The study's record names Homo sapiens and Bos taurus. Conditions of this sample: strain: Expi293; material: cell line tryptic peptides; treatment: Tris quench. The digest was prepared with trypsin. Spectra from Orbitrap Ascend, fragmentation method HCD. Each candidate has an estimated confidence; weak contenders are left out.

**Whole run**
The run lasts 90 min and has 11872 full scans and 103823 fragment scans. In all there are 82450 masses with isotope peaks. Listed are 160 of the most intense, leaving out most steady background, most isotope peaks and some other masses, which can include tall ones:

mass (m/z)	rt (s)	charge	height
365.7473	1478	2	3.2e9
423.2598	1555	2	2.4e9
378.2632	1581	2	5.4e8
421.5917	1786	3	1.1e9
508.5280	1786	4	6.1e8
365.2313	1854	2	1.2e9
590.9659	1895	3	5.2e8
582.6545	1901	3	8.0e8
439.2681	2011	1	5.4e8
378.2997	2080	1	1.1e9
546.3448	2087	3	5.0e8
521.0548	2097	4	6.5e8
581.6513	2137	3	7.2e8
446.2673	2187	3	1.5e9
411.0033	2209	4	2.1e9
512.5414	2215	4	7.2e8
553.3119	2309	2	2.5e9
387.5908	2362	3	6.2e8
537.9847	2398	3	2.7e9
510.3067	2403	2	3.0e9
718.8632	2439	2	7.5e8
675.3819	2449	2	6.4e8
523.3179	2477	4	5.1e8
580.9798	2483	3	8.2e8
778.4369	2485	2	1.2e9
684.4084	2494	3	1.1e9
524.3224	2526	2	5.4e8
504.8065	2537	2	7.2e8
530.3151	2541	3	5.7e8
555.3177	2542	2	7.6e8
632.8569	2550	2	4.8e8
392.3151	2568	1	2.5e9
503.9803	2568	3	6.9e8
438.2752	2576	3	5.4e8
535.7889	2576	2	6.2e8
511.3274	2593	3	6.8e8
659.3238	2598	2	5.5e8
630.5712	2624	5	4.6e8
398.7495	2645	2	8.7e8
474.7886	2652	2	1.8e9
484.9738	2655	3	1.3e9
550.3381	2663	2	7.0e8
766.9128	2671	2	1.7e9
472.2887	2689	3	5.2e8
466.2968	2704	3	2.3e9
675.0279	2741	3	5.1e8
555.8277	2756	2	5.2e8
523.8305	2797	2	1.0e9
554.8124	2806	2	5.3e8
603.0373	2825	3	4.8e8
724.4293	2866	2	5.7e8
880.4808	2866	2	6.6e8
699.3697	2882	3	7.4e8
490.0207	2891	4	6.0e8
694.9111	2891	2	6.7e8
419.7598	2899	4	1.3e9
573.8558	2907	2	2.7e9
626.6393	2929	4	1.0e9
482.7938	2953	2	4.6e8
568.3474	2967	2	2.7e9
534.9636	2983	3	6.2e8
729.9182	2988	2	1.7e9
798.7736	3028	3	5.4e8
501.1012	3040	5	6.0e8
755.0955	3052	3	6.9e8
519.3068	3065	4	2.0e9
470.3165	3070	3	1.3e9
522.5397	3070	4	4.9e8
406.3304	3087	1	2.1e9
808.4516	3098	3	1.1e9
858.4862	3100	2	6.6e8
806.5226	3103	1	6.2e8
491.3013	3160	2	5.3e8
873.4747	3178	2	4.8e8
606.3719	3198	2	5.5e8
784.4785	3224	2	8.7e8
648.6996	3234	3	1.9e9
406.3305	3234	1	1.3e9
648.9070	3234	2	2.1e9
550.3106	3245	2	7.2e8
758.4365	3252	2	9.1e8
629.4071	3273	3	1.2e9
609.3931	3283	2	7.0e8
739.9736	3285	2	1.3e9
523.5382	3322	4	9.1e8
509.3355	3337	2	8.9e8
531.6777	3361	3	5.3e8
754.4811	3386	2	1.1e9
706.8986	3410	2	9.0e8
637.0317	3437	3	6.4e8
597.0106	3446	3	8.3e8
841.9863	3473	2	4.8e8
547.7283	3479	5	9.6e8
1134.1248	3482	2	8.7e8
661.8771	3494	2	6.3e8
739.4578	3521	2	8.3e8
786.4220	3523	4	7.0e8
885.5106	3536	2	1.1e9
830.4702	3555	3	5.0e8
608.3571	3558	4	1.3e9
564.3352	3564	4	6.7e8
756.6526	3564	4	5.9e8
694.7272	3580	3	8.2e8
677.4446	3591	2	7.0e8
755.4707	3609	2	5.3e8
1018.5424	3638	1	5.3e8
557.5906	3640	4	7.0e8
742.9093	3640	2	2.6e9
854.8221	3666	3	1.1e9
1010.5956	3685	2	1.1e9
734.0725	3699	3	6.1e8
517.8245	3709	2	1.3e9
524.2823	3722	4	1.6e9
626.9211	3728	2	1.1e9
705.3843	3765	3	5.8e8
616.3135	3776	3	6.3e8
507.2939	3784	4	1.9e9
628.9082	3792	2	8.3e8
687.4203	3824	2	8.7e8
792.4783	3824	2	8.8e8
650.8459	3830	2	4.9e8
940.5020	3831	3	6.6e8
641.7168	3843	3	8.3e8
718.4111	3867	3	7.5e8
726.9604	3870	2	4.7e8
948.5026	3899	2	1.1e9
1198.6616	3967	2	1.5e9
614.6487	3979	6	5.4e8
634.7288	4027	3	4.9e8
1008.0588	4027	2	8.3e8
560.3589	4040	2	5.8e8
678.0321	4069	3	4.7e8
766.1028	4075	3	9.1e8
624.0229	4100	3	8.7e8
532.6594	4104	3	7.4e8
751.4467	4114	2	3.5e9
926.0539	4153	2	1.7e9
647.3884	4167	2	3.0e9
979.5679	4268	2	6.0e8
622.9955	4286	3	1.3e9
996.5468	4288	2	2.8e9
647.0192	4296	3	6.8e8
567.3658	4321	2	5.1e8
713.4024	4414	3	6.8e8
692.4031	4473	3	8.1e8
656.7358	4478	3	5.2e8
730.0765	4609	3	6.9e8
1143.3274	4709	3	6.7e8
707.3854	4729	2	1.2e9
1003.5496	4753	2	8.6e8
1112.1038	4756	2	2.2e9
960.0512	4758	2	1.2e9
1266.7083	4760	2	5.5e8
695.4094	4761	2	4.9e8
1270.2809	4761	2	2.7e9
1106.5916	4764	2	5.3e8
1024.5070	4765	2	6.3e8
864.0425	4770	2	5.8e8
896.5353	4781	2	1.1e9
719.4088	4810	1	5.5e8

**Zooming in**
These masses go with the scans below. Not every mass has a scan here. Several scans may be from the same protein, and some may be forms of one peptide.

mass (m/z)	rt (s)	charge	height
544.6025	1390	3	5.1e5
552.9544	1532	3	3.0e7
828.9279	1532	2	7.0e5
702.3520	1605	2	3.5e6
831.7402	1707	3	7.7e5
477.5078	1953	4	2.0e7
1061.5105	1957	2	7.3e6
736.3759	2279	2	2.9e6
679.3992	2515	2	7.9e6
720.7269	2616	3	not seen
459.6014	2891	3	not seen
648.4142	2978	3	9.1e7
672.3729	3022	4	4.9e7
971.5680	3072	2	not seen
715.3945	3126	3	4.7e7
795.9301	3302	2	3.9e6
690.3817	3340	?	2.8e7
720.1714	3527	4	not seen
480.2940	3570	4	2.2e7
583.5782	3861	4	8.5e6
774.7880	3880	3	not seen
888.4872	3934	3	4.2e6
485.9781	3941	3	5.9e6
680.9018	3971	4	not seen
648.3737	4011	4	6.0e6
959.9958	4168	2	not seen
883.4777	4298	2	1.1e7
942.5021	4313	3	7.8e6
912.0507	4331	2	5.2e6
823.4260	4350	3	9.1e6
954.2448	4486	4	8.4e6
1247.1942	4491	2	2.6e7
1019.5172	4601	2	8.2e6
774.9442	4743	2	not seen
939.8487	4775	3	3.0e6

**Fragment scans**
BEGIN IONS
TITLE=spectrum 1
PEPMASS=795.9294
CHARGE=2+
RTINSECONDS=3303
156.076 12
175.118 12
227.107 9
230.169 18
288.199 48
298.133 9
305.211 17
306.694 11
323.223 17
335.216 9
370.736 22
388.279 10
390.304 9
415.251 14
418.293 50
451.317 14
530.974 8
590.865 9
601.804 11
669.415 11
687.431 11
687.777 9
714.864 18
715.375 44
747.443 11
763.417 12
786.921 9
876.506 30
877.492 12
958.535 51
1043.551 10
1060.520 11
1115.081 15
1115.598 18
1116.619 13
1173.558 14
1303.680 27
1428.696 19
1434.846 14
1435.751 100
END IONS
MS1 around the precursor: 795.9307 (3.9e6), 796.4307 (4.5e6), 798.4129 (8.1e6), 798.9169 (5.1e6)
Possible identities:
  (+304.21)-LSELEPGTGDLR (prob. 0.90)
Fragment assignments: b1 at 418.293 | y2 at 288.199 | y7 at 715.375 | b5 at 876.506 | b10 at 1303.680 | intact tag at 305.211 | y11 at 1173.558 | y1 at 175.118 | b4 at 747.443 | precursor-H2O²⁺ at 786.921 | a1 at 390.304

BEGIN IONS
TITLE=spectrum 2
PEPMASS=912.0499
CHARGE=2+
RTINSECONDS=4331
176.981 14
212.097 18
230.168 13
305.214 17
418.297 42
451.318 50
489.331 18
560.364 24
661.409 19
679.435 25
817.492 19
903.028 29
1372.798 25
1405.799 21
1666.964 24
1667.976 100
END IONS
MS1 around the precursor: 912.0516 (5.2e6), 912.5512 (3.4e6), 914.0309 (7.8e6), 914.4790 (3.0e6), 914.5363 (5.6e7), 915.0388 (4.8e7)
Possible identities:
  (+304.21)-IAATGVVLDLDK(+304.21) (prob. 0.99)
Fragment assignments: y1 at 451.318 | b1 at 418.297 | y3 at 679.435 | b11 at 1372.798 | b3 at 560.364 | y11 at 1405.799 | b4 at 661.409 | b6 at 817.492 | b2 at 489.331 | intact tag at 305.214

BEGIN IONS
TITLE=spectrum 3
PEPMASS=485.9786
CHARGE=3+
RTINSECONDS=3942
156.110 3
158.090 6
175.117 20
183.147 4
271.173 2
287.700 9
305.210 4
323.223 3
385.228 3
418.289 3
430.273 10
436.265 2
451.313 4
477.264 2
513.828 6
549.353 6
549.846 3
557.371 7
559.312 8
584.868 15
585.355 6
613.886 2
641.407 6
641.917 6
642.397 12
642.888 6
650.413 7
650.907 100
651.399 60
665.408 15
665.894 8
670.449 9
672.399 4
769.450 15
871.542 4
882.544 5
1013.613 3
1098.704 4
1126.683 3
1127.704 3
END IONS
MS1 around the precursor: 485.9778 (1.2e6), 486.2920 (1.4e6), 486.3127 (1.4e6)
Possible identities:
  (+304.21)-LRLPLEAALR (prob. 0.99)
Fragment assignments: y1 at 175.117 | b8²⁺ at 584.868 | y7 at 769.450 | y4 at 430.273 | b3-NH3 at 670.449 | b2²⁺ at 287.700 | y5 at 559.312 | b2-NH3 at 557.371 | b9²⁺ at 641.407 | y1-NH3 at 158.090 | b6²⁺ at 513.828 | b7²⁺ at 549.353 | y8 at 882.544 | y6 at 672.399 | intact tag at 305.210 | b1 at 418.289 | y7²⁺ at 385.228 | y2-NH3 at 271.173

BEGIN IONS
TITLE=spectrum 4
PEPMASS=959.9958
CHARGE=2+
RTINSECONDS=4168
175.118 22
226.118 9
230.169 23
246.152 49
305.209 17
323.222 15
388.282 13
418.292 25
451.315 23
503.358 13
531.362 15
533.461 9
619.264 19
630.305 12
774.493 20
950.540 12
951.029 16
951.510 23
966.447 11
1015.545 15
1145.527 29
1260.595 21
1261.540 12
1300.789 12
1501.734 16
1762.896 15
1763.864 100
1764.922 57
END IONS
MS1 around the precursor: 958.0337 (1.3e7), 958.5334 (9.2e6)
Possible identities:
  (+304.21)-LLQDLQLGDEEDAR (prob. 0.90)
Fragment assignments: y2 at 246.152 | y10 at 1145.527 | b1 at 418.292 | precursor-NH3²⁺ at 951.510 | y1 at 175.118 | y11 at 1260.595 | y5 at 619.264 | y13 at 1501.734

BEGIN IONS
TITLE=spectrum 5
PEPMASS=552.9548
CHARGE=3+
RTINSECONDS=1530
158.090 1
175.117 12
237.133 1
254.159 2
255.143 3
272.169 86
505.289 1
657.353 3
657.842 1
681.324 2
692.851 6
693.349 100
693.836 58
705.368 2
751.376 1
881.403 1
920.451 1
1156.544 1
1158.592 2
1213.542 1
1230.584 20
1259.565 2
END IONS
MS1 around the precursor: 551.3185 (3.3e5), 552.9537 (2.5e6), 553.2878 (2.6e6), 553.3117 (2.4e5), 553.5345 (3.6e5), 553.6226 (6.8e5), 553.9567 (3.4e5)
Possible identities:
  (+304.21)-AEAEAGSPRPDPR (prob. 0.90)
Fragment assignments: b11²⁺ at 693.349 | y2 at 272.169 | y1 at 175.117 | y2-NH3 at 255.143 | y2-H2O at 254.159 | b4 at 705.368 | y1-NH3 at 158.090 | b7 at 920.451 | b2 at 505.289

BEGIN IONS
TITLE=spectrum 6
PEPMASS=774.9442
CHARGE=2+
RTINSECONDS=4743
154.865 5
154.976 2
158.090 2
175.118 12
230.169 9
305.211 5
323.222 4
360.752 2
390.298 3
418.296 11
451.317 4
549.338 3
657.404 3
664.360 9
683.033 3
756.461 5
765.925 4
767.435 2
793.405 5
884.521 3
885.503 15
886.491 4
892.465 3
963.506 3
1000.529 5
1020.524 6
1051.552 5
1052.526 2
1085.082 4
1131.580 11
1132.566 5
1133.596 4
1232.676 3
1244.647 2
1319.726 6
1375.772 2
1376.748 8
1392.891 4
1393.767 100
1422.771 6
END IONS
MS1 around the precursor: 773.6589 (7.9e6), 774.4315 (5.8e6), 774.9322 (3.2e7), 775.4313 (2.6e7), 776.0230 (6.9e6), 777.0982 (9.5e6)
Possible identities:
  (+304.21)-LMDEVAGIVAAR (prob. 0.90)
Fragment assignments: y9 at 885.503 | y1 at 175.118 | y11 at 1131.580 | b1 at 418.296 | b3 at 664.360 | b7 at 1020.524 | b4 at 793.405 | y10 at 1000.529 | intact tag at 305.211 | y8 at 756.461 | precursor-H2O²⁺ at 765.925 | b8 at 1133.596 | b5 at 892.465 | b2 at 549.338 | a1 at 390.298 | y7 at 657.404 | b9 at 1232.676 | b6 at 963.506 | y1-NH3 at 158.090

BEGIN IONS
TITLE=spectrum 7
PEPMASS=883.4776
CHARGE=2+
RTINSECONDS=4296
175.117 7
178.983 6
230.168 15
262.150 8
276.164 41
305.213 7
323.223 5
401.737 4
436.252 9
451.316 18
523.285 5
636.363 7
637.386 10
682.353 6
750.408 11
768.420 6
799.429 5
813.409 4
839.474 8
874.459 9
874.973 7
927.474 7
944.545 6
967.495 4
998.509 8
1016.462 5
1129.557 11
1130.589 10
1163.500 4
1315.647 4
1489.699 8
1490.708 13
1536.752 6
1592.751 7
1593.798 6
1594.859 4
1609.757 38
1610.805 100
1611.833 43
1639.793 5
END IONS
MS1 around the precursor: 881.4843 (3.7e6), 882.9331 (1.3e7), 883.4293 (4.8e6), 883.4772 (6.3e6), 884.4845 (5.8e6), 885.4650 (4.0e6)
Possible identities:
  (+304.21)-MSIYQAMWK(+304.21) (prob. 0.99)
Fragment assignments: y1 at 451.316 | b7 at 1129.557 | y6 at 1130.589 | y2 at 637.386 | precursor-H2O²⁺ at 874.459 | b1 at 436.252 | b6 at 998.509 | y4 at 839.474 | intact tag at 305.213 | b5 at 927.474 | b3 at 636.363 | precursor-NH3²⁺ at 874.973 | y3 at 768.420 | b2 at 523.285 | b4 at 799.429 | b8 at 1315.647

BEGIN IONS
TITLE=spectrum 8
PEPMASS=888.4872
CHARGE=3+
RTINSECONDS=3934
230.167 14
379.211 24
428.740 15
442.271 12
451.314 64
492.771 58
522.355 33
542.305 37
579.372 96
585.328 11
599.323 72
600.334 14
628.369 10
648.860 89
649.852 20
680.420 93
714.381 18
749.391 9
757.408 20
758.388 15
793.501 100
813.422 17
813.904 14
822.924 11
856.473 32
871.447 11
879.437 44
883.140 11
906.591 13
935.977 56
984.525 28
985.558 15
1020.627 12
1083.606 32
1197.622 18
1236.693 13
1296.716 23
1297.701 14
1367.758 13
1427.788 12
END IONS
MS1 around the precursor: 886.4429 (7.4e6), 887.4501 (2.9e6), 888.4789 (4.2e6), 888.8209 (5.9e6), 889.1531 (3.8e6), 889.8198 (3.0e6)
Possible identities:
  (+304.21)-HSVEVQVNVMSENILTGAK(+304.21) (prob. 0.99)
Fragment assignments: y5 at 793.501 | y3 at 579.372 | y4 at 680.420 | b9²⁺ at 648.860 | b8²⁺ at 599.323 | y1 at 451.314 | b6²⁺ at 492.771 | b14²⁺ at 935.977 | b13²⁺ at 879.437 | b7²⁺ at 542.305 | y2 at 522.355 | b7 at 1083.606 | b5 at 856.473 | b6 at 984.525 | b4²⁺ at 379.211 | b9 at 1296.716 | b4 at 757.408 | b8 at 1197.622 | b10²⁺ at 714.381 | b12-H2O²⁺ at 813.422 | b5²⁺ at 428.740 | b12-NH3²⁺ at 813.904 | y10 at 1367.758 | y9 at 1236.693 | y6 at 906.591 | y7 at 1020.627 | b1 at 442.271 | b3 at 628.369 | b11-NH3²⁺ at 749.391

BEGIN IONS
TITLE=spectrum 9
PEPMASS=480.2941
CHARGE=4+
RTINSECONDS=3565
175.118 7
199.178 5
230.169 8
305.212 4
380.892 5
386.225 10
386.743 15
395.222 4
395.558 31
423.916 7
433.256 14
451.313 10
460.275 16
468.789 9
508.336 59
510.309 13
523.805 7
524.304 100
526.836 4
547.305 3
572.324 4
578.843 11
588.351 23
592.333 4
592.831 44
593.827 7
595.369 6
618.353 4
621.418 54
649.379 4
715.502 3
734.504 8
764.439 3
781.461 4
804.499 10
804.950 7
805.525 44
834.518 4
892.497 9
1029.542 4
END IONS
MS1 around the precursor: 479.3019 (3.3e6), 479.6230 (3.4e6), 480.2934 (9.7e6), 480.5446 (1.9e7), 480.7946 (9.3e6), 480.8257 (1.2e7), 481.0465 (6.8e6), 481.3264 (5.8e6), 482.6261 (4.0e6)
Possible identities:
  (+304.21)-VQLQWPQILGK(+304.21) (prob. 0.35)
Fragment assignments: y2 at 508.336 | y3 at 621.418 | y1 at 451.313 | y4 at 734.504 | intact tag at 305.212

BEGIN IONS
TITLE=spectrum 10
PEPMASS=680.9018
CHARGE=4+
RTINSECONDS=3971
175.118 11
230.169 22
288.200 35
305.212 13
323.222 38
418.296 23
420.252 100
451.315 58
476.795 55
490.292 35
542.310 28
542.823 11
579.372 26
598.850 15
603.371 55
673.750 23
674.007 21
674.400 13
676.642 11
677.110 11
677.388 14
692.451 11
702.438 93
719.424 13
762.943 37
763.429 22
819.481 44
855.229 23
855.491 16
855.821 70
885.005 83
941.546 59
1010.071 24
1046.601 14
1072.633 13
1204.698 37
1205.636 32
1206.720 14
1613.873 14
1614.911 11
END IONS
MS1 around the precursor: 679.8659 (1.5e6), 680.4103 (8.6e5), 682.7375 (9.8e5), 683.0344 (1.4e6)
Possible identities:
  (+304.21)-ANIVHGLSVLEIC(+57.02)LIIAM(+15.99)K(+304.21) selected as M+2 (prob. 0.70)
Fragment assignments: b5²⁺ at 420.252 | b4 at 702.438 | y1 at 451.315 | b3 at 603.371 | b2 at 490.292 | y12²⁺ at 855.491 | b11²⁺ at 719.424 | intact tag at 305.212

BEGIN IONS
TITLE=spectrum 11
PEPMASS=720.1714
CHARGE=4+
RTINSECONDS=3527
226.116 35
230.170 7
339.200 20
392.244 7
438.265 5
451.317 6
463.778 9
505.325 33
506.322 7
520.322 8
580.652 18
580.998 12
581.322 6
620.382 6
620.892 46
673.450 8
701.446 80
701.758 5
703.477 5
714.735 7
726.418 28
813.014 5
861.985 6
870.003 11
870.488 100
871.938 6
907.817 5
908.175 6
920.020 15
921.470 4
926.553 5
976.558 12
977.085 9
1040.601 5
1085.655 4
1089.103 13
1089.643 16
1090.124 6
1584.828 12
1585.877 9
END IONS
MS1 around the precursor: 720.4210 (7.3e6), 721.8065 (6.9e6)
Possible identities:
  (+304.21)-SLPVPQLVPETEDEK(+304.21)K(+304.21)R (prob. 0.90)
Fragment assignments: y9²⁺ at 870.488 | b4 at 701.446 | int(PQ) at 226.116 | b2 at 505.325 | y13³⁺ at 726.418 | int(PQL) at 339.200 | y9³⁺ at 580.652 | y10²⁺ at 920.020 | y13²⁺ at 1089.103 | y11²⁺ at 976.558 | a4 at 673.450 | b1 at 392.244 | y9-NH3²⁺ at 861.985 | b6 at 926.553 | int(VPQL) at 438.265 | y12²⁺ at 1040.601

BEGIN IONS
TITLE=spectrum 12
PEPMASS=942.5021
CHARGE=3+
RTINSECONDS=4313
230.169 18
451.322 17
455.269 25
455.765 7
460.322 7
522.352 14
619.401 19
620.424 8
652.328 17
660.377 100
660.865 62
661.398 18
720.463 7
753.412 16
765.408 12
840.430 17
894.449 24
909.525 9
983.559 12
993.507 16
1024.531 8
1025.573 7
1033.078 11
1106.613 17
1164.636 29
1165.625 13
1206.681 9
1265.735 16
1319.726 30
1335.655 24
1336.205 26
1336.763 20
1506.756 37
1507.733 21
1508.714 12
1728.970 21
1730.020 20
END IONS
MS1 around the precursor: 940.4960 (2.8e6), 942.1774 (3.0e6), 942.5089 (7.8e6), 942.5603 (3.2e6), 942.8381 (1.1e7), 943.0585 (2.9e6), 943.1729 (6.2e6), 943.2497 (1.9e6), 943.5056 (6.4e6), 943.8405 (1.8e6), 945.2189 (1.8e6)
Possible identities:
  (+304.21)-SMEIEVLVDADPVVDSSQK(+304.21)R (prob. 0.90)
Fragment assignments: y9²⁺ at 660.377 | b11 at 1506.756 | y5²⁺ at 455.269 | b5 at 894.449 | b7 at 1106.613 | b3 at 652.328 | y11²⁺ at 753.412 | b6 at 993.507 | b4 at 765.408 | y5 at 909.525

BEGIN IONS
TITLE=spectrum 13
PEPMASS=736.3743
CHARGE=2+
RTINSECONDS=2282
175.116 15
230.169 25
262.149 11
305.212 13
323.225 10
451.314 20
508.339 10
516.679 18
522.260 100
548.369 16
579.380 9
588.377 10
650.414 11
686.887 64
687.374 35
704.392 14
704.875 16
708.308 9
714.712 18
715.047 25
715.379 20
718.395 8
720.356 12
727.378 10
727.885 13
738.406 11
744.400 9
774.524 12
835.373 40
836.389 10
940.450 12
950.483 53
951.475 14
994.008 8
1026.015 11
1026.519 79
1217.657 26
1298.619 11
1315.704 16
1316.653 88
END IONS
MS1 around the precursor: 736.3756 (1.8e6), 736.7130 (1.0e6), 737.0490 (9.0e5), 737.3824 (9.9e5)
Possible identities:
  (+304.21)-AAAGYPDPYSR (prob. 0.90)
Fragment assignments: y4 at 522.260 | b7 at 950.483 | y1 at 175.116 | intact tag at 305.212 | y2 at 262.149 | b5 at 738.406

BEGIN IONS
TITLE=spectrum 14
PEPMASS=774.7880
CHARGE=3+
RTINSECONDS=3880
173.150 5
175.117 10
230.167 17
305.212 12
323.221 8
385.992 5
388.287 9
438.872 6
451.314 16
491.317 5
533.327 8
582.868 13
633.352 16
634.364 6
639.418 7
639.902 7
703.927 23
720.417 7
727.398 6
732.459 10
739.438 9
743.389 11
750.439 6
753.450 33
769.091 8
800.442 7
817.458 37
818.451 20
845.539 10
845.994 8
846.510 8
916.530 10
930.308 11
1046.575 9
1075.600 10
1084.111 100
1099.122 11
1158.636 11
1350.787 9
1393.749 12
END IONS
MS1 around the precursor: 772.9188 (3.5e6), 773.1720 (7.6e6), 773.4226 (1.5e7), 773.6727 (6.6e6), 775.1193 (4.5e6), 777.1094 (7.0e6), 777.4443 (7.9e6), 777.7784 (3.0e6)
Possible identities:
  (+304.21)-NVDK(+304.21)VLEVPPVVYSR (prob. 0.99)
Fragment assignments: y7 at 817.458 | b8²⁺ at 753.450 | b7²⁺ at 703.927 | b3 at 633.352 | b5²⁺ at 582.868 | intact tag at 305.212 | y10 at 1158.636 | y8 at 916.530 | y1 at 175.117 | b4²⁺ at 533.327 | y6 at 720.417 | b6²⁺ at 639.418 | y7-NH3 at 800.442

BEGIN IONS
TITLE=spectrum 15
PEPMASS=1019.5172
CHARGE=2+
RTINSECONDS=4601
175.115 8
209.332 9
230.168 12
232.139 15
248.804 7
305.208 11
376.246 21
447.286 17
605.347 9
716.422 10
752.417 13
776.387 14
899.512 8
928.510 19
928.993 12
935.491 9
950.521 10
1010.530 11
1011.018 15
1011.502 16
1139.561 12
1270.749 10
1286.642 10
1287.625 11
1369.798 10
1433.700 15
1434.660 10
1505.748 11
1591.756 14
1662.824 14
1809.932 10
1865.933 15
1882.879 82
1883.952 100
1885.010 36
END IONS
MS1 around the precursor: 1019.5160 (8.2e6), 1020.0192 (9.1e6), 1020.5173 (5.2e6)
Possible identities:
  (+304.21)-AASAFFTYVSLSQEGR (prob. 0.90)
Fragment assignments: b1 at 376.246 | b2 at 447.286 | precursor-NH3²⁺ at 1011.018 | y2 at 232.139 | y12 at 1433.700 | y15 at 1662.824 | y14 at 1591.756 | y7 at 776.387 | b5 at 752.417 | y10 at 1139.561 | precursor-H2O²⁺ at 1010.530 | y11 at 1286.642 | b4 at 605.347 | b6 at 899.512 | y1 at 175.115

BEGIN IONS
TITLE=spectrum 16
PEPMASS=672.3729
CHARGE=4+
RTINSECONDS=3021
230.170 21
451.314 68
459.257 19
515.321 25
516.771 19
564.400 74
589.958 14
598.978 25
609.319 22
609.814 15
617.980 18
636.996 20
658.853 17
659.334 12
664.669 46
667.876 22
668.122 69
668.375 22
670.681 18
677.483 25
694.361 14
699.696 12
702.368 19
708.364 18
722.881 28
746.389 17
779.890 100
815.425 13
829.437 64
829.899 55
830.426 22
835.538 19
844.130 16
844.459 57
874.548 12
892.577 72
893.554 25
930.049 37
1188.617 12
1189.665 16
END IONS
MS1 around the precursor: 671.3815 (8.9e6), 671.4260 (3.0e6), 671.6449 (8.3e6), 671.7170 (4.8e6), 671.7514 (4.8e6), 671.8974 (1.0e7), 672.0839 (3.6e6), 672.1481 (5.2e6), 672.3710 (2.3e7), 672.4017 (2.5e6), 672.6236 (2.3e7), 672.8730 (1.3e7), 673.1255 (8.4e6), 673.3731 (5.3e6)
Possible identities:
  (+304.21)-IMRPDDANVAGNVHGGTILK(+304.21) (prob. 0.99)
Fragment assignments: b12²⁺ at 779.890 | y2 at 564.400 | y6 at 892.577 | precursor-NH3⁴⁺ at 668.122 | y1 at 451.314 | b13²⁺ at 829.437 | b11²⁺ at 722.881 | y3 at 677.483 | y7²⁺ at 515.321 | b14³⁺ at 598.978 | precursor-NH3⁴⁺ 13C at 668.375 | precursor-H2O⁴⁺ at 667.876 | b8²⁺ at 609.319 | b16³⁺ at 636.996 | b5²⁺ at 459.257 | b6²⁺ at 516.771 | y5 at 835.538 | b15³⁺ at 617.980 | b18³⁺ at 708.364 | b17³⁺ at 670.681 | b9²⁺ at 658.853 | b10²⁺ at 694.361 | y6-H2O at 874.548

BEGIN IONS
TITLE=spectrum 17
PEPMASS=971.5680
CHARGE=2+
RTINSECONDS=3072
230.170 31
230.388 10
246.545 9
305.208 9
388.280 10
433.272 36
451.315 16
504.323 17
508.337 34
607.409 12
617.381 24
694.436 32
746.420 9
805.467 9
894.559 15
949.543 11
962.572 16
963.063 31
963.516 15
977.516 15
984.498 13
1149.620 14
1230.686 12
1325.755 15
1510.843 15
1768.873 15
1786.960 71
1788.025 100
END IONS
Possible identities:
  (+304.21)-QALSTATATVSVGK(+304.21) (prob. 0.99)
Fragment assignments: b1 at 433.272 | y2 at 508.337 | y4 at 694.436 | precursor-NH3²⁺ at 963.063 | b3 at 617.381 | precursor-H2O²⁺ at 962.572 | y1 at 451.315 | y11 at 1325.755 | y6 at 894.559 | b9 at 1149.620 | y3 at 607.409 | b10-H2O at 1230.686 | b5 at 805.467

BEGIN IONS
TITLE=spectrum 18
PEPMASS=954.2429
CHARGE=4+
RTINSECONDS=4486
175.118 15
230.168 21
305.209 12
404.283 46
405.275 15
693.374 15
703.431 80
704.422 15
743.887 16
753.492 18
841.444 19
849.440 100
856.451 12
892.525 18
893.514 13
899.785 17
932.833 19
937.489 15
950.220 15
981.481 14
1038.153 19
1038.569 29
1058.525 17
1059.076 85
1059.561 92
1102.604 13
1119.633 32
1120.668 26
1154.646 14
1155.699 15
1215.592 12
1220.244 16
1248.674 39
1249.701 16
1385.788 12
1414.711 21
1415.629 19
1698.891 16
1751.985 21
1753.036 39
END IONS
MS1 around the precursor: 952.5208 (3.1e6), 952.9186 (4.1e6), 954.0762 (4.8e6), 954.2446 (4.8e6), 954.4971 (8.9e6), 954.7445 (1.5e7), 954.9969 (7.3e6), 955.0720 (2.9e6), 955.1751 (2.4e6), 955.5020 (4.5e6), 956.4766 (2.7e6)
Possible identities:
  (+304.21)-VLADPSDDTK(+304.21)GFFDPNTHENLTYVQLLR (prob. 0.90)
Fragment assignments: y14²⁺ at 849.440 | b14²⁺ at 1059.076 | b4 at 703.431 | b1 at 404.283 | y10 at 1248.674 | y9 at 1119.633 | y7 at 892.525 | y12²⁺ at 743.887 | y11²⁺ at 693.374 | y1 at 175.118 | y9-NH3 at 1102.604

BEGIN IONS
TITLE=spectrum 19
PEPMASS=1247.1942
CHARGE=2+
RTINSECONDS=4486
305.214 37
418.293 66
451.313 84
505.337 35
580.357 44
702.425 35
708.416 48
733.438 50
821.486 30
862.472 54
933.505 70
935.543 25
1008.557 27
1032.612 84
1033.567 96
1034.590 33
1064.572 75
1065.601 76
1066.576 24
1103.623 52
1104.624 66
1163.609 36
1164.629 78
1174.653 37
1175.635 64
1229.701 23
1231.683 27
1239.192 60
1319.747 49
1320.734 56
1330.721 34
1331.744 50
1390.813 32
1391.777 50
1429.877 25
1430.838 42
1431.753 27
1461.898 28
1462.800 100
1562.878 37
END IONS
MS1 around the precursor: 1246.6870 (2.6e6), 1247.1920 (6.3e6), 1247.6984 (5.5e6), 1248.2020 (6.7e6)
Possible identities:
  (+304.21)-LSVEEAVAAGVVGGEIQEK(+304.21) (prob. 0.50)
  (+304.21)-LSVEEAVAAGVVGGELQEK(+304.21) (prob. 0.50)
Leucine and isoleucine cannot be told apart here.
Fragment assignments (first sequence): y1 at 451.313 | y7 at 1064.572 | b6 at 933.505 | b1 at 418.293 | b8 13C at 1104.624 | b5 at 862.472 | b8 at 1103.623 | b4 at 733.438 | y10 at 1319.747 | y3 at 708.416 | y2 at 580.357 | b9 at 1174.653 | intact tag at 305.214 | b2 at 505.337 | b11 at 1330.721 | y11 at 1390.813 | y4 at 821.486 | b10 at 1231.683

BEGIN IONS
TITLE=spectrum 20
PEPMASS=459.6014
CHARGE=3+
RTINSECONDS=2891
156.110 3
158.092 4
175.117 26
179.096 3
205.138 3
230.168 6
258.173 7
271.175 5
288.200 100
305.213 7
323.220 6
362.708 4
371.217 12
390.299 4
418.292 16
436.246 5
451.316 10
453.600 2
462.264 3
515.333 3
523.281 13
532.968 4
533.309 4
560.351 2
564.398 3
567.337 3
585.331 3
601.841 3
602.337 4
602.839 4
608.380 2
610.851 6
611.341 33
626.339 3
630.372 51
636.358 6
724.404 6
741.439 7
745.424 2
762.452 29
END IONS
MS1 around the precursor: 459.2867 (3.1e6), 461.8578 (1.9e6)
Possible identities:
  (+304.21)-MSIPEALRR (prob. 0.99)
Fragment assignments: y1 at 175.117 | b2 at 523.281 | y6²⁺ at 371.217 | y4²⁺ at 258.173 | y6 at 741.439 | intact tag at 305.213 | y6-NH3 at 724.404 | b3 at 636.358 | b1 at 436.246 | y1-NH3 at 158.092 | y6-NH3²⁺ at 362.708 | b8²⁺ 13C2 at 602.839 | b8²⁺ 13C at 602.337 | y4 at 515.333 | b8²⁺ at 601.841 | y8-H2O²⁺ at 462.264 | a3 at 608.380 | precursor-H2O³⁺ at 453.600

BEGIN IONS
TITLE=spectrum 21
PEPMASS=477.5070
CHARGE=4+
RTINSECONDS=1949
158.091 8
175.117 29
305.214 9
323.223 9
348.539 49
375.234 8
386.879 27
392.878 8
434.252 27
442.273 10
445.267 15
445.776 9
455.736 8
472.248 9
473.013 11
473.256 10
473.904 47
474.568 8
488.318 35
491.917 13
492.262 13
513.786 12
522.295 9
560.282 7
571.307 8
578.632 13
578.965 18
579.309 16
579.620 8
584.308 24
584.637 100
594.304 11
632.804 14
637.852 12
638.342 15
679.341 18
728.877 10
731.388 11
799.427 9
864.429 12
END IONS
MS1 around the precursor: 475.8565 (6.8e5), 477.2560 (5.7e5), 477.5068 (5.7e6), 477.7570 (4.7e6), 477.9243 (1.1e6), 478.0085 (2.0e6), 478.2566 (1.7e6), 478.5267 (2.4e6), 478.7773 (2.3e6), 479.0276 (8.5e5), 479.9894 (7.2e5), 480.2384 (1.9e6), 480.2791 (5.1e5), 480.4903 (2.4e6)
Possible identities:
  (+304.21)-EVSEDRRQDLLSR (prob. 0.98)
Fragment assignments: y8³⁺ at 348.539 | b9³⁺ at 473.904 | y4 at 488.318 | y1 at 175.117 | y9³⁺ at 386.879 | b1 at 434.252 | y11-NH3²⁺ at 679.341 | y12³⁺ at 491.917 | y8-NH3²⁺ at 513.786 | b5 at 864.429 | precursor-H2O⁴⁺ at 473.013 | b4-H2O at 731.388 | precursor-NH3⁴⁺ at 473.256 | y12-NH3²⁺ at 728.877 | y8²⁺ at 522.295 | intact tag at 305.214 | y9-NH3²⁺ at 571.307 | y3 at 375.234 | b7³⁺ at 392.878 | y1-NH3 at 158.091

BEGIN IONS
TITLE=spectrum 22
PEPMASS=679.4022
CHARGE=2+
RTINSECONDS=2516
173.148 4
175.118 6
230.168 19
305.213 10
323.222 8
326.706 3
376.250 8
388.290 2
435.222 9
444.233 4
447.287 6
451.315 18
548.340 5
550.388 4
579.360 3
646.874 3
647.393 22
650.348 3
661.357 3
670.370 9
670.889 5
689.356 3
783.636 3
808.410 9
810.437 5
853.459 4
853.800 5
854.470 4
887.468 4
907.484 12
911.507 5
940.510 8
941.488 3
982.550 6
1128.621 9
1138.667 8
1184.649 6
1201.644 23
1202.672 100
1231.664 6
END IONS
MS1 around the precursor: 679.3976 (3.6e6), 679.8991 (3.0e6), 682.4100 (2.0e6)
Possible identities:
  (+304.21)-AATMEVK(+304.21) (prob. 0.98)
Fragment assignments: y1 at 451.315 | b6 at 907.484 | intact tag at 305.213 | b5 at 808.410 | b1 at 376.250 | b2 at 447.287 | y6 at 982.550 | b3 at 548.340 | precursor-NH3²⁺ at 670.889 | y5 at 911.507 | y2 at 550.388 | b4-H2O at 661.357

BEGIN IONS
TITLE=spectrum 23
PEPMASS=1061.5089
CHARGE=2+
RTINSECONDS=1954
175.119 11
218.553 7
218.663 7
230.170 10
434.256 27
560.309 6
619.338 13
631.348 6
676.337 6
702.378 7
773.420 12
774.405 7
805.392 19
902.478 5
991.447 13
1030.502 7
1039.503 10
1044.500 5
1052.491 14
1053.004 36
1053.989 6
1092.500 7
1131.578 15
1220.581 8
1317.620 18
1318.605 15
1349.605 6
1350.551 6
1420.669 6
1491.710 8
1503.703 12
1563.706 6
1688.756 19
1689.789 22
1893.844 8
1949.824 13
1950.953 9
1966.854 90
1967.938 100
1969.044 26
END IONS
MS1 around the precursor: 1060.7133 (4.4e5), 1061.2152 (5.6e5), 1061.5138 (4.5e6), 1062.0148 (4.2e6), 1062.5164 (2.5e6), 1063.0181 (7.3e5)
Possible identities:
  (+304.21)-EGQGEGETQEAAAATAAAR (prob. 0.99)
Fragment assignments: precursor-NH3²⁺ at 1053.004 | b1 at 434.256 | y18 at 1688.756 | b5 at 805.392 | y14 at 1317.620 | y12 at 1131.578 | precursor-H2O²⁺ at 1052.491 | b3 at 619.338 | b7 at 991.447 | y9 at 773.420 | y16 at 1503.703 | y1 at 175.119 | b12 at 1491.710 | b9 at 1220.581 | b8 at 1092.500 | y8 at 702.378 | y11 at 1030.502 | b10 at 1349.605 | y7 at 631.348 | y6 at 560.309 | b11 at 1420.669 | y10 at 902.478

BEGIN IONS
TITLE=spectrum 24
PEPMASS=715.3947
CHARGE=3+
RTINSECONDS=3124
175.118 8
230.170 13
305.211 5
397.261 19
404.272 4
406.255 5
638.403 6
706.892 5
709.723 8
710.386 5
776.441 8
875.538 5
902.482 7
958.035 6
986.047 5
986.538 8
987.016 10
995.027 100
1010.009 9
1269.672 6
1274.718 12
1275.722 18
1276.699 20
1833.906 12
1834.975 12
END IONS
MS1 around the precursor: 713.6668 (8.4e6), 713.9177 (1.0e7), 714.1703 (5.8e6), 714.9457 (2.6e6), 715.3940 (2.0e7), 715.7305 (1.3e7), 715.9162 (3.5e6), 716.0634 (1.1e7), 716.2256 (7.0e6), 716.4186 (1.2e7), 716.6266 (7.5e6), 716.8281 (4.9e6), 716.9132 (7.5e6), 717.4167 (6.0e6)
Possible identities:
  (+304.21)-TLQEVTEMDSVK(+304.21)R (prob. 0.90)
Fragment assignments: y4²⁺ at 397.261 | b4 at 776.441 | y1 at 175.118 | precursor-NH3³⁺ at 709.723 | y8 at 1269.672 | intact tag at 305.211 | b1 at 406.255

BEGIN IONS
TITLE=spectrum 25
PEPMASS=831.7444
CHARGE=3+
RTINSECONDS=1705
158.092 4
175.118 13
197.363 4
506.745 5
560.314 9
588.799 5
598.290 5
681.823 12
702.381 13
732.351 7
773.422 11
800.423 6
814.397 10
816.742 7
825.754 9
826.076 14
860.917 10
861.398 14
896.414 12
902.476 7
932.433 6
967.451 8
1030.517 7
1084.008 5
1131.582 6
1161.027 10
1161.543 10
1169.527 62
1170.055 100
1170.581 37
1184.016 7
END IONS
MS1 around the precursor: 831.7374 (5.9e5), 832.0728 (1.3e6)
Relative to scan 23, this peptide measures about 371.21 Da heavier. The peaks in common include scan 23's y1, y6, y8, y9, y10, y11 and y12.
Possible identities:
  (+304.21)-SQREGQGEGETQEAAAATAAAR (prob. 0.90)
Fragment assignments: precursor-NH3³⁺ at 826.076 | y1 at 175.118 | y8 at 702.381 | b14²⁺ at 896.414 | b10²⁺ at 681.823 | y9 at 773.422 | b13²⁺ at 860.917 | y6 at 560.314 | precursor-H2O³⁺ at 825.754 | b16²⁺ at 967.451 | b11²⁺ at 732.351 | y11 at 1030.517 | y10 at 902.476 | y12 at 1131.582 | b8²⁺ at 588.799 | y1-NH3 at 158.092

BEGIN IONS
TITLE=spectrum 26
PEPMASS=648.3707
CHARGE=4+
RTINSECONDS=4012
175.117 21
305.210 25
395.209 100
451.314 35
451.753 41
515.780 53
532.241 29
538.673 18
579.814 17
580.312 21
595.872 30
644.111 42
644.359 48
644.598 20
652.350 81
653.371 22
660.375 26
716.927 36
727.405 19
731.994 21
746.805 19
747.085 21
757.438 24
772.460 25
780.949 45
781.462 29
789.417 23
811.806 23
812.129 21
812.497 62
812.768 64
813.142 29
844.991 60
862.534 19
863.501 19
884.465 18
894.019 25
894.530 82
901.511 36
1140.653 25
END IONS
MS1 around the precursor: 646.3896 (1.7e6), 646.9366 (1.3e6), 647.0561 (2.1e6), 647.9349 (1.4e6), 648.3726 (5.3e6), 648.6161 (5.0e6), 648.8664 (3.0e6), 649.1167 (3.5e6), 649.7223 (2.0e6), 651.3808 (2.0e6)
Possible identities:
  (+304.21)-AFEHLQQLELIK(+304.21)PMER (prob. 0.99)
Fragment assignments: b4²⁺ at 395.209 | b3 at 652.350 | y11²⁺ at 844.991 | b6²⁺ at 515.780 | precursor-NH3⁴⁺ 13C at 644.359 | y10²⁺ at 780.949 | precursor-NH3⁴⁺ at 644.111 | b5²⁺ at 451.753 | y12²⁺ at 901.511 | y9²⁺ at 716.927 | y7²⁺ at 595.872 | y4 at 532.241 | y8²⁺ at 660.375 | y10-NH3²⁺ at 772.460 | intact tag at 305.210 | b4 at 789.417 | y1 at 175.117 | b7²⁺ 13C at 580.312 | b7²⁺ at 579.814

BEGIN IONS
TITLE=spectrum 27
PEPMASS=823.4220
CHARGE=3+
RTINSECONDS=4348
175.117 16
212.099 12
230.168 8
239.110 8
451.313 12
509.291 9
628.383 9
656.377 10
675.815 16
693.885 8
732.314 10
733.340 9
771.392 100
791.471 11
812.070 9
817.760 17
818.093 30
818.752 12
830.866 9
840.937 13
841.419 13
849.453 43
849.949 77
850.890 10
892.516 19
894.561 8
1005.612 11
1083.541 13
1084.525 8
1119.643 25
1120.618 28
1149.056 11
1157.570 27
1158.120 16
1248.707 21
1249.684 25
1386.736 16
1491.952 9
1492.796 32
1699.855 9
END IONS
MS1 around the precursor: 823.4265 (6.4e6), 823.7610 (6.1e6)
Compared with scan 18, this peptide measures about 1345.70 Da lighter. Recurring here: that scan's y1, y7, y9 and y14²⁺.
Possible identities:
  (+304.21)-GFFDPNTHENLTYVQLLR (prob. 0.99)
Fragment assignments: b4 at 771.392 | y14²⁺ 13C at 849.949 | y14²⁺ at 849.453 | precursor-NH3³⁺ 13C at 818.093 | y9 at 1119.643 | y10 at 1248.707 | y7 at 892.516 | precursor-NH3³⁺ at 817.760 | y1 at 175.117 | b7 at 1083.541 | y14-NH3²⁺ at 840.937 | y8 at 1005.612 | y6 at 791.471 | b3 at 656.377 | a3 at 628.383

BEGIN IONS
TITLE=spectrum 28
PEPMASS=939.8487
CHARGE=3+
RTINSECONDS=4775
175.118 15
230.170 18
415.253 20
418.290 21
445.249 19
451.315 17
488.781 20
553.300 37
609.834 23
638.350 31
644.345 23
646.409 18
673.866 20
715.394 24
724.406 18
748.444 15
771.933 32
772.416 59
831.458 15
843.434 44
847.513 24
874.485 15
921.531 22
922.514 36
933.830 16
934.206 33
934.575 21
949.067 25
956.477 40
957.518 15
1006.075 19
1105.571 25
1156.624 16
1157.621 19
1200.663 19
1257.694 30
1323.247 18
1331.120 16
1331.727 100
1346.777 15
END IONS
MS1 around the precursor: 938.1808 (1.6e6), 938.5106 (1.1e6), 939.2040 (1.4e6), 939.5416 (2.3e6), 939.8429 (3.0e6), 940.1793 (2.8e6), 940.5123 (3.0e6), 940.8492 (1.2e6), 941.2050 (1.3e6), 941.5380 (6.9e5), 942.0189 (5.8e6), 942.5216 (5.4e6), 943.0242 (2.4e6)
Possible identities:
  (+304.21)-AGTLTVEELGATLTSLLAQAQAQAR (prob. 0.90)
Fragment assignments: y7 at 772.416 | y8 at 843.434 | y15²⁺ at 771.933 | y12 at 1257.694 | b6 at 847.513 | y6 at 644.345 | b2-H2O at 415.253 | b9-H2O at 1200.663 | y4 at 445.249 | y11 13C at 1157.621 | y11 at 1156.624 | b5 at 748.444 | y1 at 175.118

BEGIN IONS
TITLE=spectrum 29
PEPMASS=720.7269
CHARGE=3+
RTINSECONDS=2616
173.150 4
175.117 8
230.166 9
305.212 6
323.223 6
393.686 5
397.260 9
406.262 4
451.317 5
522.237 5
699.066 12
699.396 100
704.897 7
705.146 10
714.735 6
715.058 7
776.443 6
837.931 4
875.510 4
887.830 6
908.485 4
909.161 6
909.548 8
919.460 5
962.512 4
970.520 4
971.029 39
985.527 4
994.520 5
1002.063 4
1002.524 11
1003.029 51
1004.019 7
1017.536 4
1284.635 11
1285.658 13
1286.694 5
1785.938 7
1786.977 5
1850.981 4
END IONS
Against scan 24, the neutral mass is about 16.00 Da heavier. Shared peaks include scan 24's b1, b4, y1 and y4²⁺. Moved by the same mass: scan 24's y8 to 1285.658.
Possible identities:
  (+304.21)-TLQEVTEM(+15.99)DSVK(+304.21)R (prob. 0.90)
Fragment assignments: precursor-CH4SO³⁺ at 699.396 | y8 at 1285.658 | y4²⁺ at 397.260 | y1 at 175.117 | precursor-NH3³⁺ at 715.058 | precursor-H2O³⁺ at 714.735 | intact tag at 305.212 | b4 at 776.443 | b1 at 406.262 | b5 at 875.510

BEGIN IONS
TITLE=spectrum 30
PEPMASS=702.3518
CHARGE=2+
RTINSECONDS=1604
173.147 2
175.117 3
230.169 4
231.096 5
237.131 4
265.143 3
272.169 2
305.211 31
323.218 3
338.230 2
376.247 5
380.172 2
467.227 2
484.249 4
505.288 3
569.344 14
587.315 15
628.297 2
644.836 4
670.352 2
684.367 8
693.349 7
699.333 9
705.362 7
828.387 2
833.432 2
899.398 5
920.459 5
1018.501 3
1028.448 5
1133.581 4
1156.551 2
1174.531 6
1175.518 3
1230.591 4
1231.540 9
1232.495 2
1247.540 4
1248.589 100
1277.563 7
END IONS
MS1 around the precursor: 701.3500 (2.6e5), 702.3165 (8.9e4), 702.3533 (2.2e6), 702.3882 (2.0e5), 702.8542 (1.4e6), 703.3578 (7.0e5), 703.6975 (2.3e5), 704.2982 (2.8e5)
Compared with scan 5, this peptide measures about 253.15 Da lighter. Shared peaks include scan 5's b2, b4 and b7.
Possible identities:
  (+304.21)-AEAEAGSPRPD (prob. 0.99)
Fragment assignments: intact tag at 305.211 | b9²⁺ at 587.315 | y7 at 699.333 | b4 at 705.362 | precursor-H2O²⁺ at 693.349 | y9 at 899.398 | b7 at 920.459 | y2 at 231.096 | y10 at 1028.448 | b1 at 376.247 | y4 at 484.249 | b2 at 505.288 | y4-NH3 at 467.227 | y6 at 628.297 | b6 at 833.432 | y8 at 828.387

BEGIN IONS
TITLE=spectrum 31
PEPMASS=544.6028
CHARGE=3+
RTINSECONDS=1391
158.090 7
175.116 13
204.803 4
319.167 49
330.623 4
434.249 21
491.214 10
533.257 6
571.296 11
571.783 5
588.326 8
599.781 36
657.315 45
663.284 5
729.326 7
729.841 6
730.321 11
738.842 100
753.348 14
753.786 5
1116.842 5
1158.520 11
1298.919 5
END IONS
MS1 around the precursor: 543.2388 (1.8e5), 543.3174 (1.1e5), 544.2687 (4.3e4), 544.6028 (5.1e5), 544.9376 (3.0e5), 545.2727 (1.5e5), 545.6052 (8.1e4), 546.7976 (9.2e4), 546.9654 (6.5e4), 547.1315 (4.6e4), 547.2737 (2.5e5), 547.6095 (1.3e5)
Possible identities:
  (+304.21)-EPGPAGRGDGDSGR (prob. 0.90)
Fragment assignments: y3 at 319.167 | b11²⁺ at 657.315 | y13²⁺ at 599.781 | b1 at 434.249 | y1 at 175.116 | b9²⁺ at 571.296 | y5 at 491.214 | b3 at 588.326 | y1-NH3 at 158.090 | b13²⁺ at 729.326

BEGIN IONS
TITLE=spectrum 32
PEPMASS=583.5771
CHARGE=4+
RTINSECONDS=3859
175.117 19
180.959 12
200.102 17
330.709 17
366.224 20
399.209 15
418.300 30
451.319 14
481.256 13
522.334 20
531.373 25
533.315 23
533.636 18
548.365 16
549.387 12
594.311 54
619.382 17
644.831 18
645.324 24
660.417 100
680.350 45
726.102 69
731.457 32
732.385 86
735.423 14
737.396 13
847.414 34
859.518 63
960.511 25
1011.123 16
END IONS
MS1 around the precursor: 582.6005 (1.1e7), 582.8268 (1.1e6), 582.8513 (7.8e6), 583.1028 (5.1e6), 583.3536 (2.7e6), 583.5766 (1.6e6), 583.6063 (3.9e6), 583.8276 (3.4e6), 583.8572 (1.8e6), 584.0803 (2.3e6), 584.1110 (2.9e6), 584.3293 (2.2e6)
Possible identities:
  (+304.21)-LLEAQIATGGIIDPVHSHR (prob. 0.99)
Fragment assignments: b3 at 660.417 | y6 at 732.385 | b5 at 859.518 | y11²⁺ at 594.311 | y13²⁺ at 680.350 | y7 at 847.414 | b4 at 731.457 | b1 at 418.300 | b2 at 531.373 | y8 at 960.511 | y1 at 175.117 | y12²⁺ at 644.831 | int(AQ) at 200.102 | y3 at 399.209

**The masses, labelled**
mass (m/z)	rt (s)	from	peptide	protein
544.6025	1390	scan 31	(+304.21)-EPGPAGRGDGDSGR	EPPK1
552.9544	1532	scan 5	(+304.21)-AEAEAGSPRPDPR	EPPK1
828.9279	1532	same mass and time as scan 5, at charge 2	(+304.21)-AEAEAGSPRPDPR	EPPK1
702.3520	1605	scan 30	(+304.21)-AEAEAGSPRPD	EPPK1
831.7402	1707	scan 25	(+304.21)-SQREGQGEGETQEAAAATAAAR	EPPK1
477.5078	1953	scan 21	(+304.21)-EVSEDRRQDLLSR	EPPK1
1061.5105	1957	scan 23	(+304.21)-EGQGEGETQEAAAATAAAR	EPPK1
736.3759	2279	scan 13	(+304.21)-AAAGYPDPYSR	EPPK1
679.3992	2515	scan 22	(+304.21)-AATMEVK(+304.21)	EPPK1
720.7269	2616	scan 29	(+304.21)-TLQEVTEM(+15.99)DSVK(+304.21)R	EPPK1
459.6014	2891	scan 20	(+304.21)-MSIPEALRR	EPPK1
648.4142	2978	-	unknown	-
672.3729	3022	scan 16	(+304.21)-IMRPDDANVAGNVHGGTILK(+304.21)	ACOT7
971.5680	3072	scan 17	(+304.21)-QALSTATATVSVGK(+304.21)	EPPK1
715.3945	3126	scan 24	(+304.21)-TLQEVTEMDSVK(+304.21)R	EPPK1
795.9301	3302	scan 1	(+304.21)-LSELEPGTGDLR	EPPK1
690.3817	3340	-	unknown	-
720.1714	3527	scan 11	(+304.21)-SLPVPQLVPETEDEK(+304.21)K(+304.21)R	ACOT7
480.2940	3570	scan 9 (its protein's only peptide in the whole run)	(+304.21)-VQLQWPQILGK(+304.21) (only a guess)	AOAH, if the peptide is right (rests on one peptide)
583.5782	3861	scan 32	(+304.21)-LLEAQIATGGIIDPVHSHR	EPPK1 (or a close relative)
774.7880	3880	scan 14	(+304.21)-NVDK(+304.21)VLEVPPVVYSR	ACOT7
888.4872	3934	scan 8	(+304.21)-HSVEVQVNVMSENILTGAK(+304.21)	ACOT7
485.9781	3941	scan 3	(+304.21)-LRLPLEAALR	EPPK1
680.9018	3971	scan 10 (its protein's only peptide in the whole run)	(+304.21)-ANIVHGLSVLEIC(+57.02)LIIAM(+15.99)K(+304.21) selected as M+2 (uncertain)	ORC4, if the peptide is right (rests on one peptide)
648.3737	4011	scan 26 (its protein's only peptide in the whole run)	(+304.21)-AFEHLQQLELIK(+304.21)PMER	ORC4 (rests on one peptide)
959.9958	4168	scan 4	(+304.21)-LLQDLQLGDEEDAR	BMS1
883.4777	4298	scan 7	(+304.21)-MSIYQAMWK(+304.21)	EPPK1
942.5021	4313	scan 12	(+304.21)-SMEIEVLVDADPVVDSSQK(+304.21)R	ACOT7
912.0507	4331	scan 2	(+304.21)-IAATGVVLDLDK(+304.21)	BMS1
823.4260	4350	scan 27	(+304.21)-GFFDPNTHENLTYVQLLR	EPPK1
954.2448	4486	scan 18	(+304.21)-VLADPSDDTK(+304.21)GFFDPNTHENLTYVQLLR	EPPK1
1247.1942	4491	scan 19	(+304.21)-LSVEEAVAAGVVGGEIQEK(+304.21) (I or L uncertain)	EPPK1
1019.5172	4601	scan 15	(+304.21)-AASAFFTYVSLSQEGR	ACOT7
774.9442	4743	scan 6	(+304.21)-LMDEVAGIVAAR	ACOT7
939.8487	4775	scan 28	(+304.21)-AGTLTVEELGATLTSLLAQAQAQAR	EPPK1

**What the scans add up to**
- Scans 1, 3, 5, 7, 13, 17, 18, 19, 20, 21, 22, 23, 24, 25, 27, 28, 29, 30, 31 and 32: 19 peptides of Epiplakin (EPPK1, P58107). These scans cover residues 188-199, 411-420, 489-502, 1323-1333, 1585-1593, 1680-1698, 2243-2251, 2281-2299, 2375-2402, 2462-2474, 2477-2514, 2519-2525, 2597-2610, 2742-2754 and 3678-3699 of its 5088 residues. 1 of the peptides could also come from a close relative.
- Scans 2 and 4: 2 peptides of Ribosome biogenesis protein BMS1 homolog (BMS1, Q14692). These scans cover residues 25-38 and 1008-1019 of its 1282 residues.
- Scans 6, 8, 11, 12, 14, 15 and 16: 7 peptides of Cytosolic acyl coenzyme A thioester hydrolase (ACOT7, O00154). These scans cover residues 59-78, 134-152, 169-183, 253-264, 303-322 and 325-357 of its 380 residues.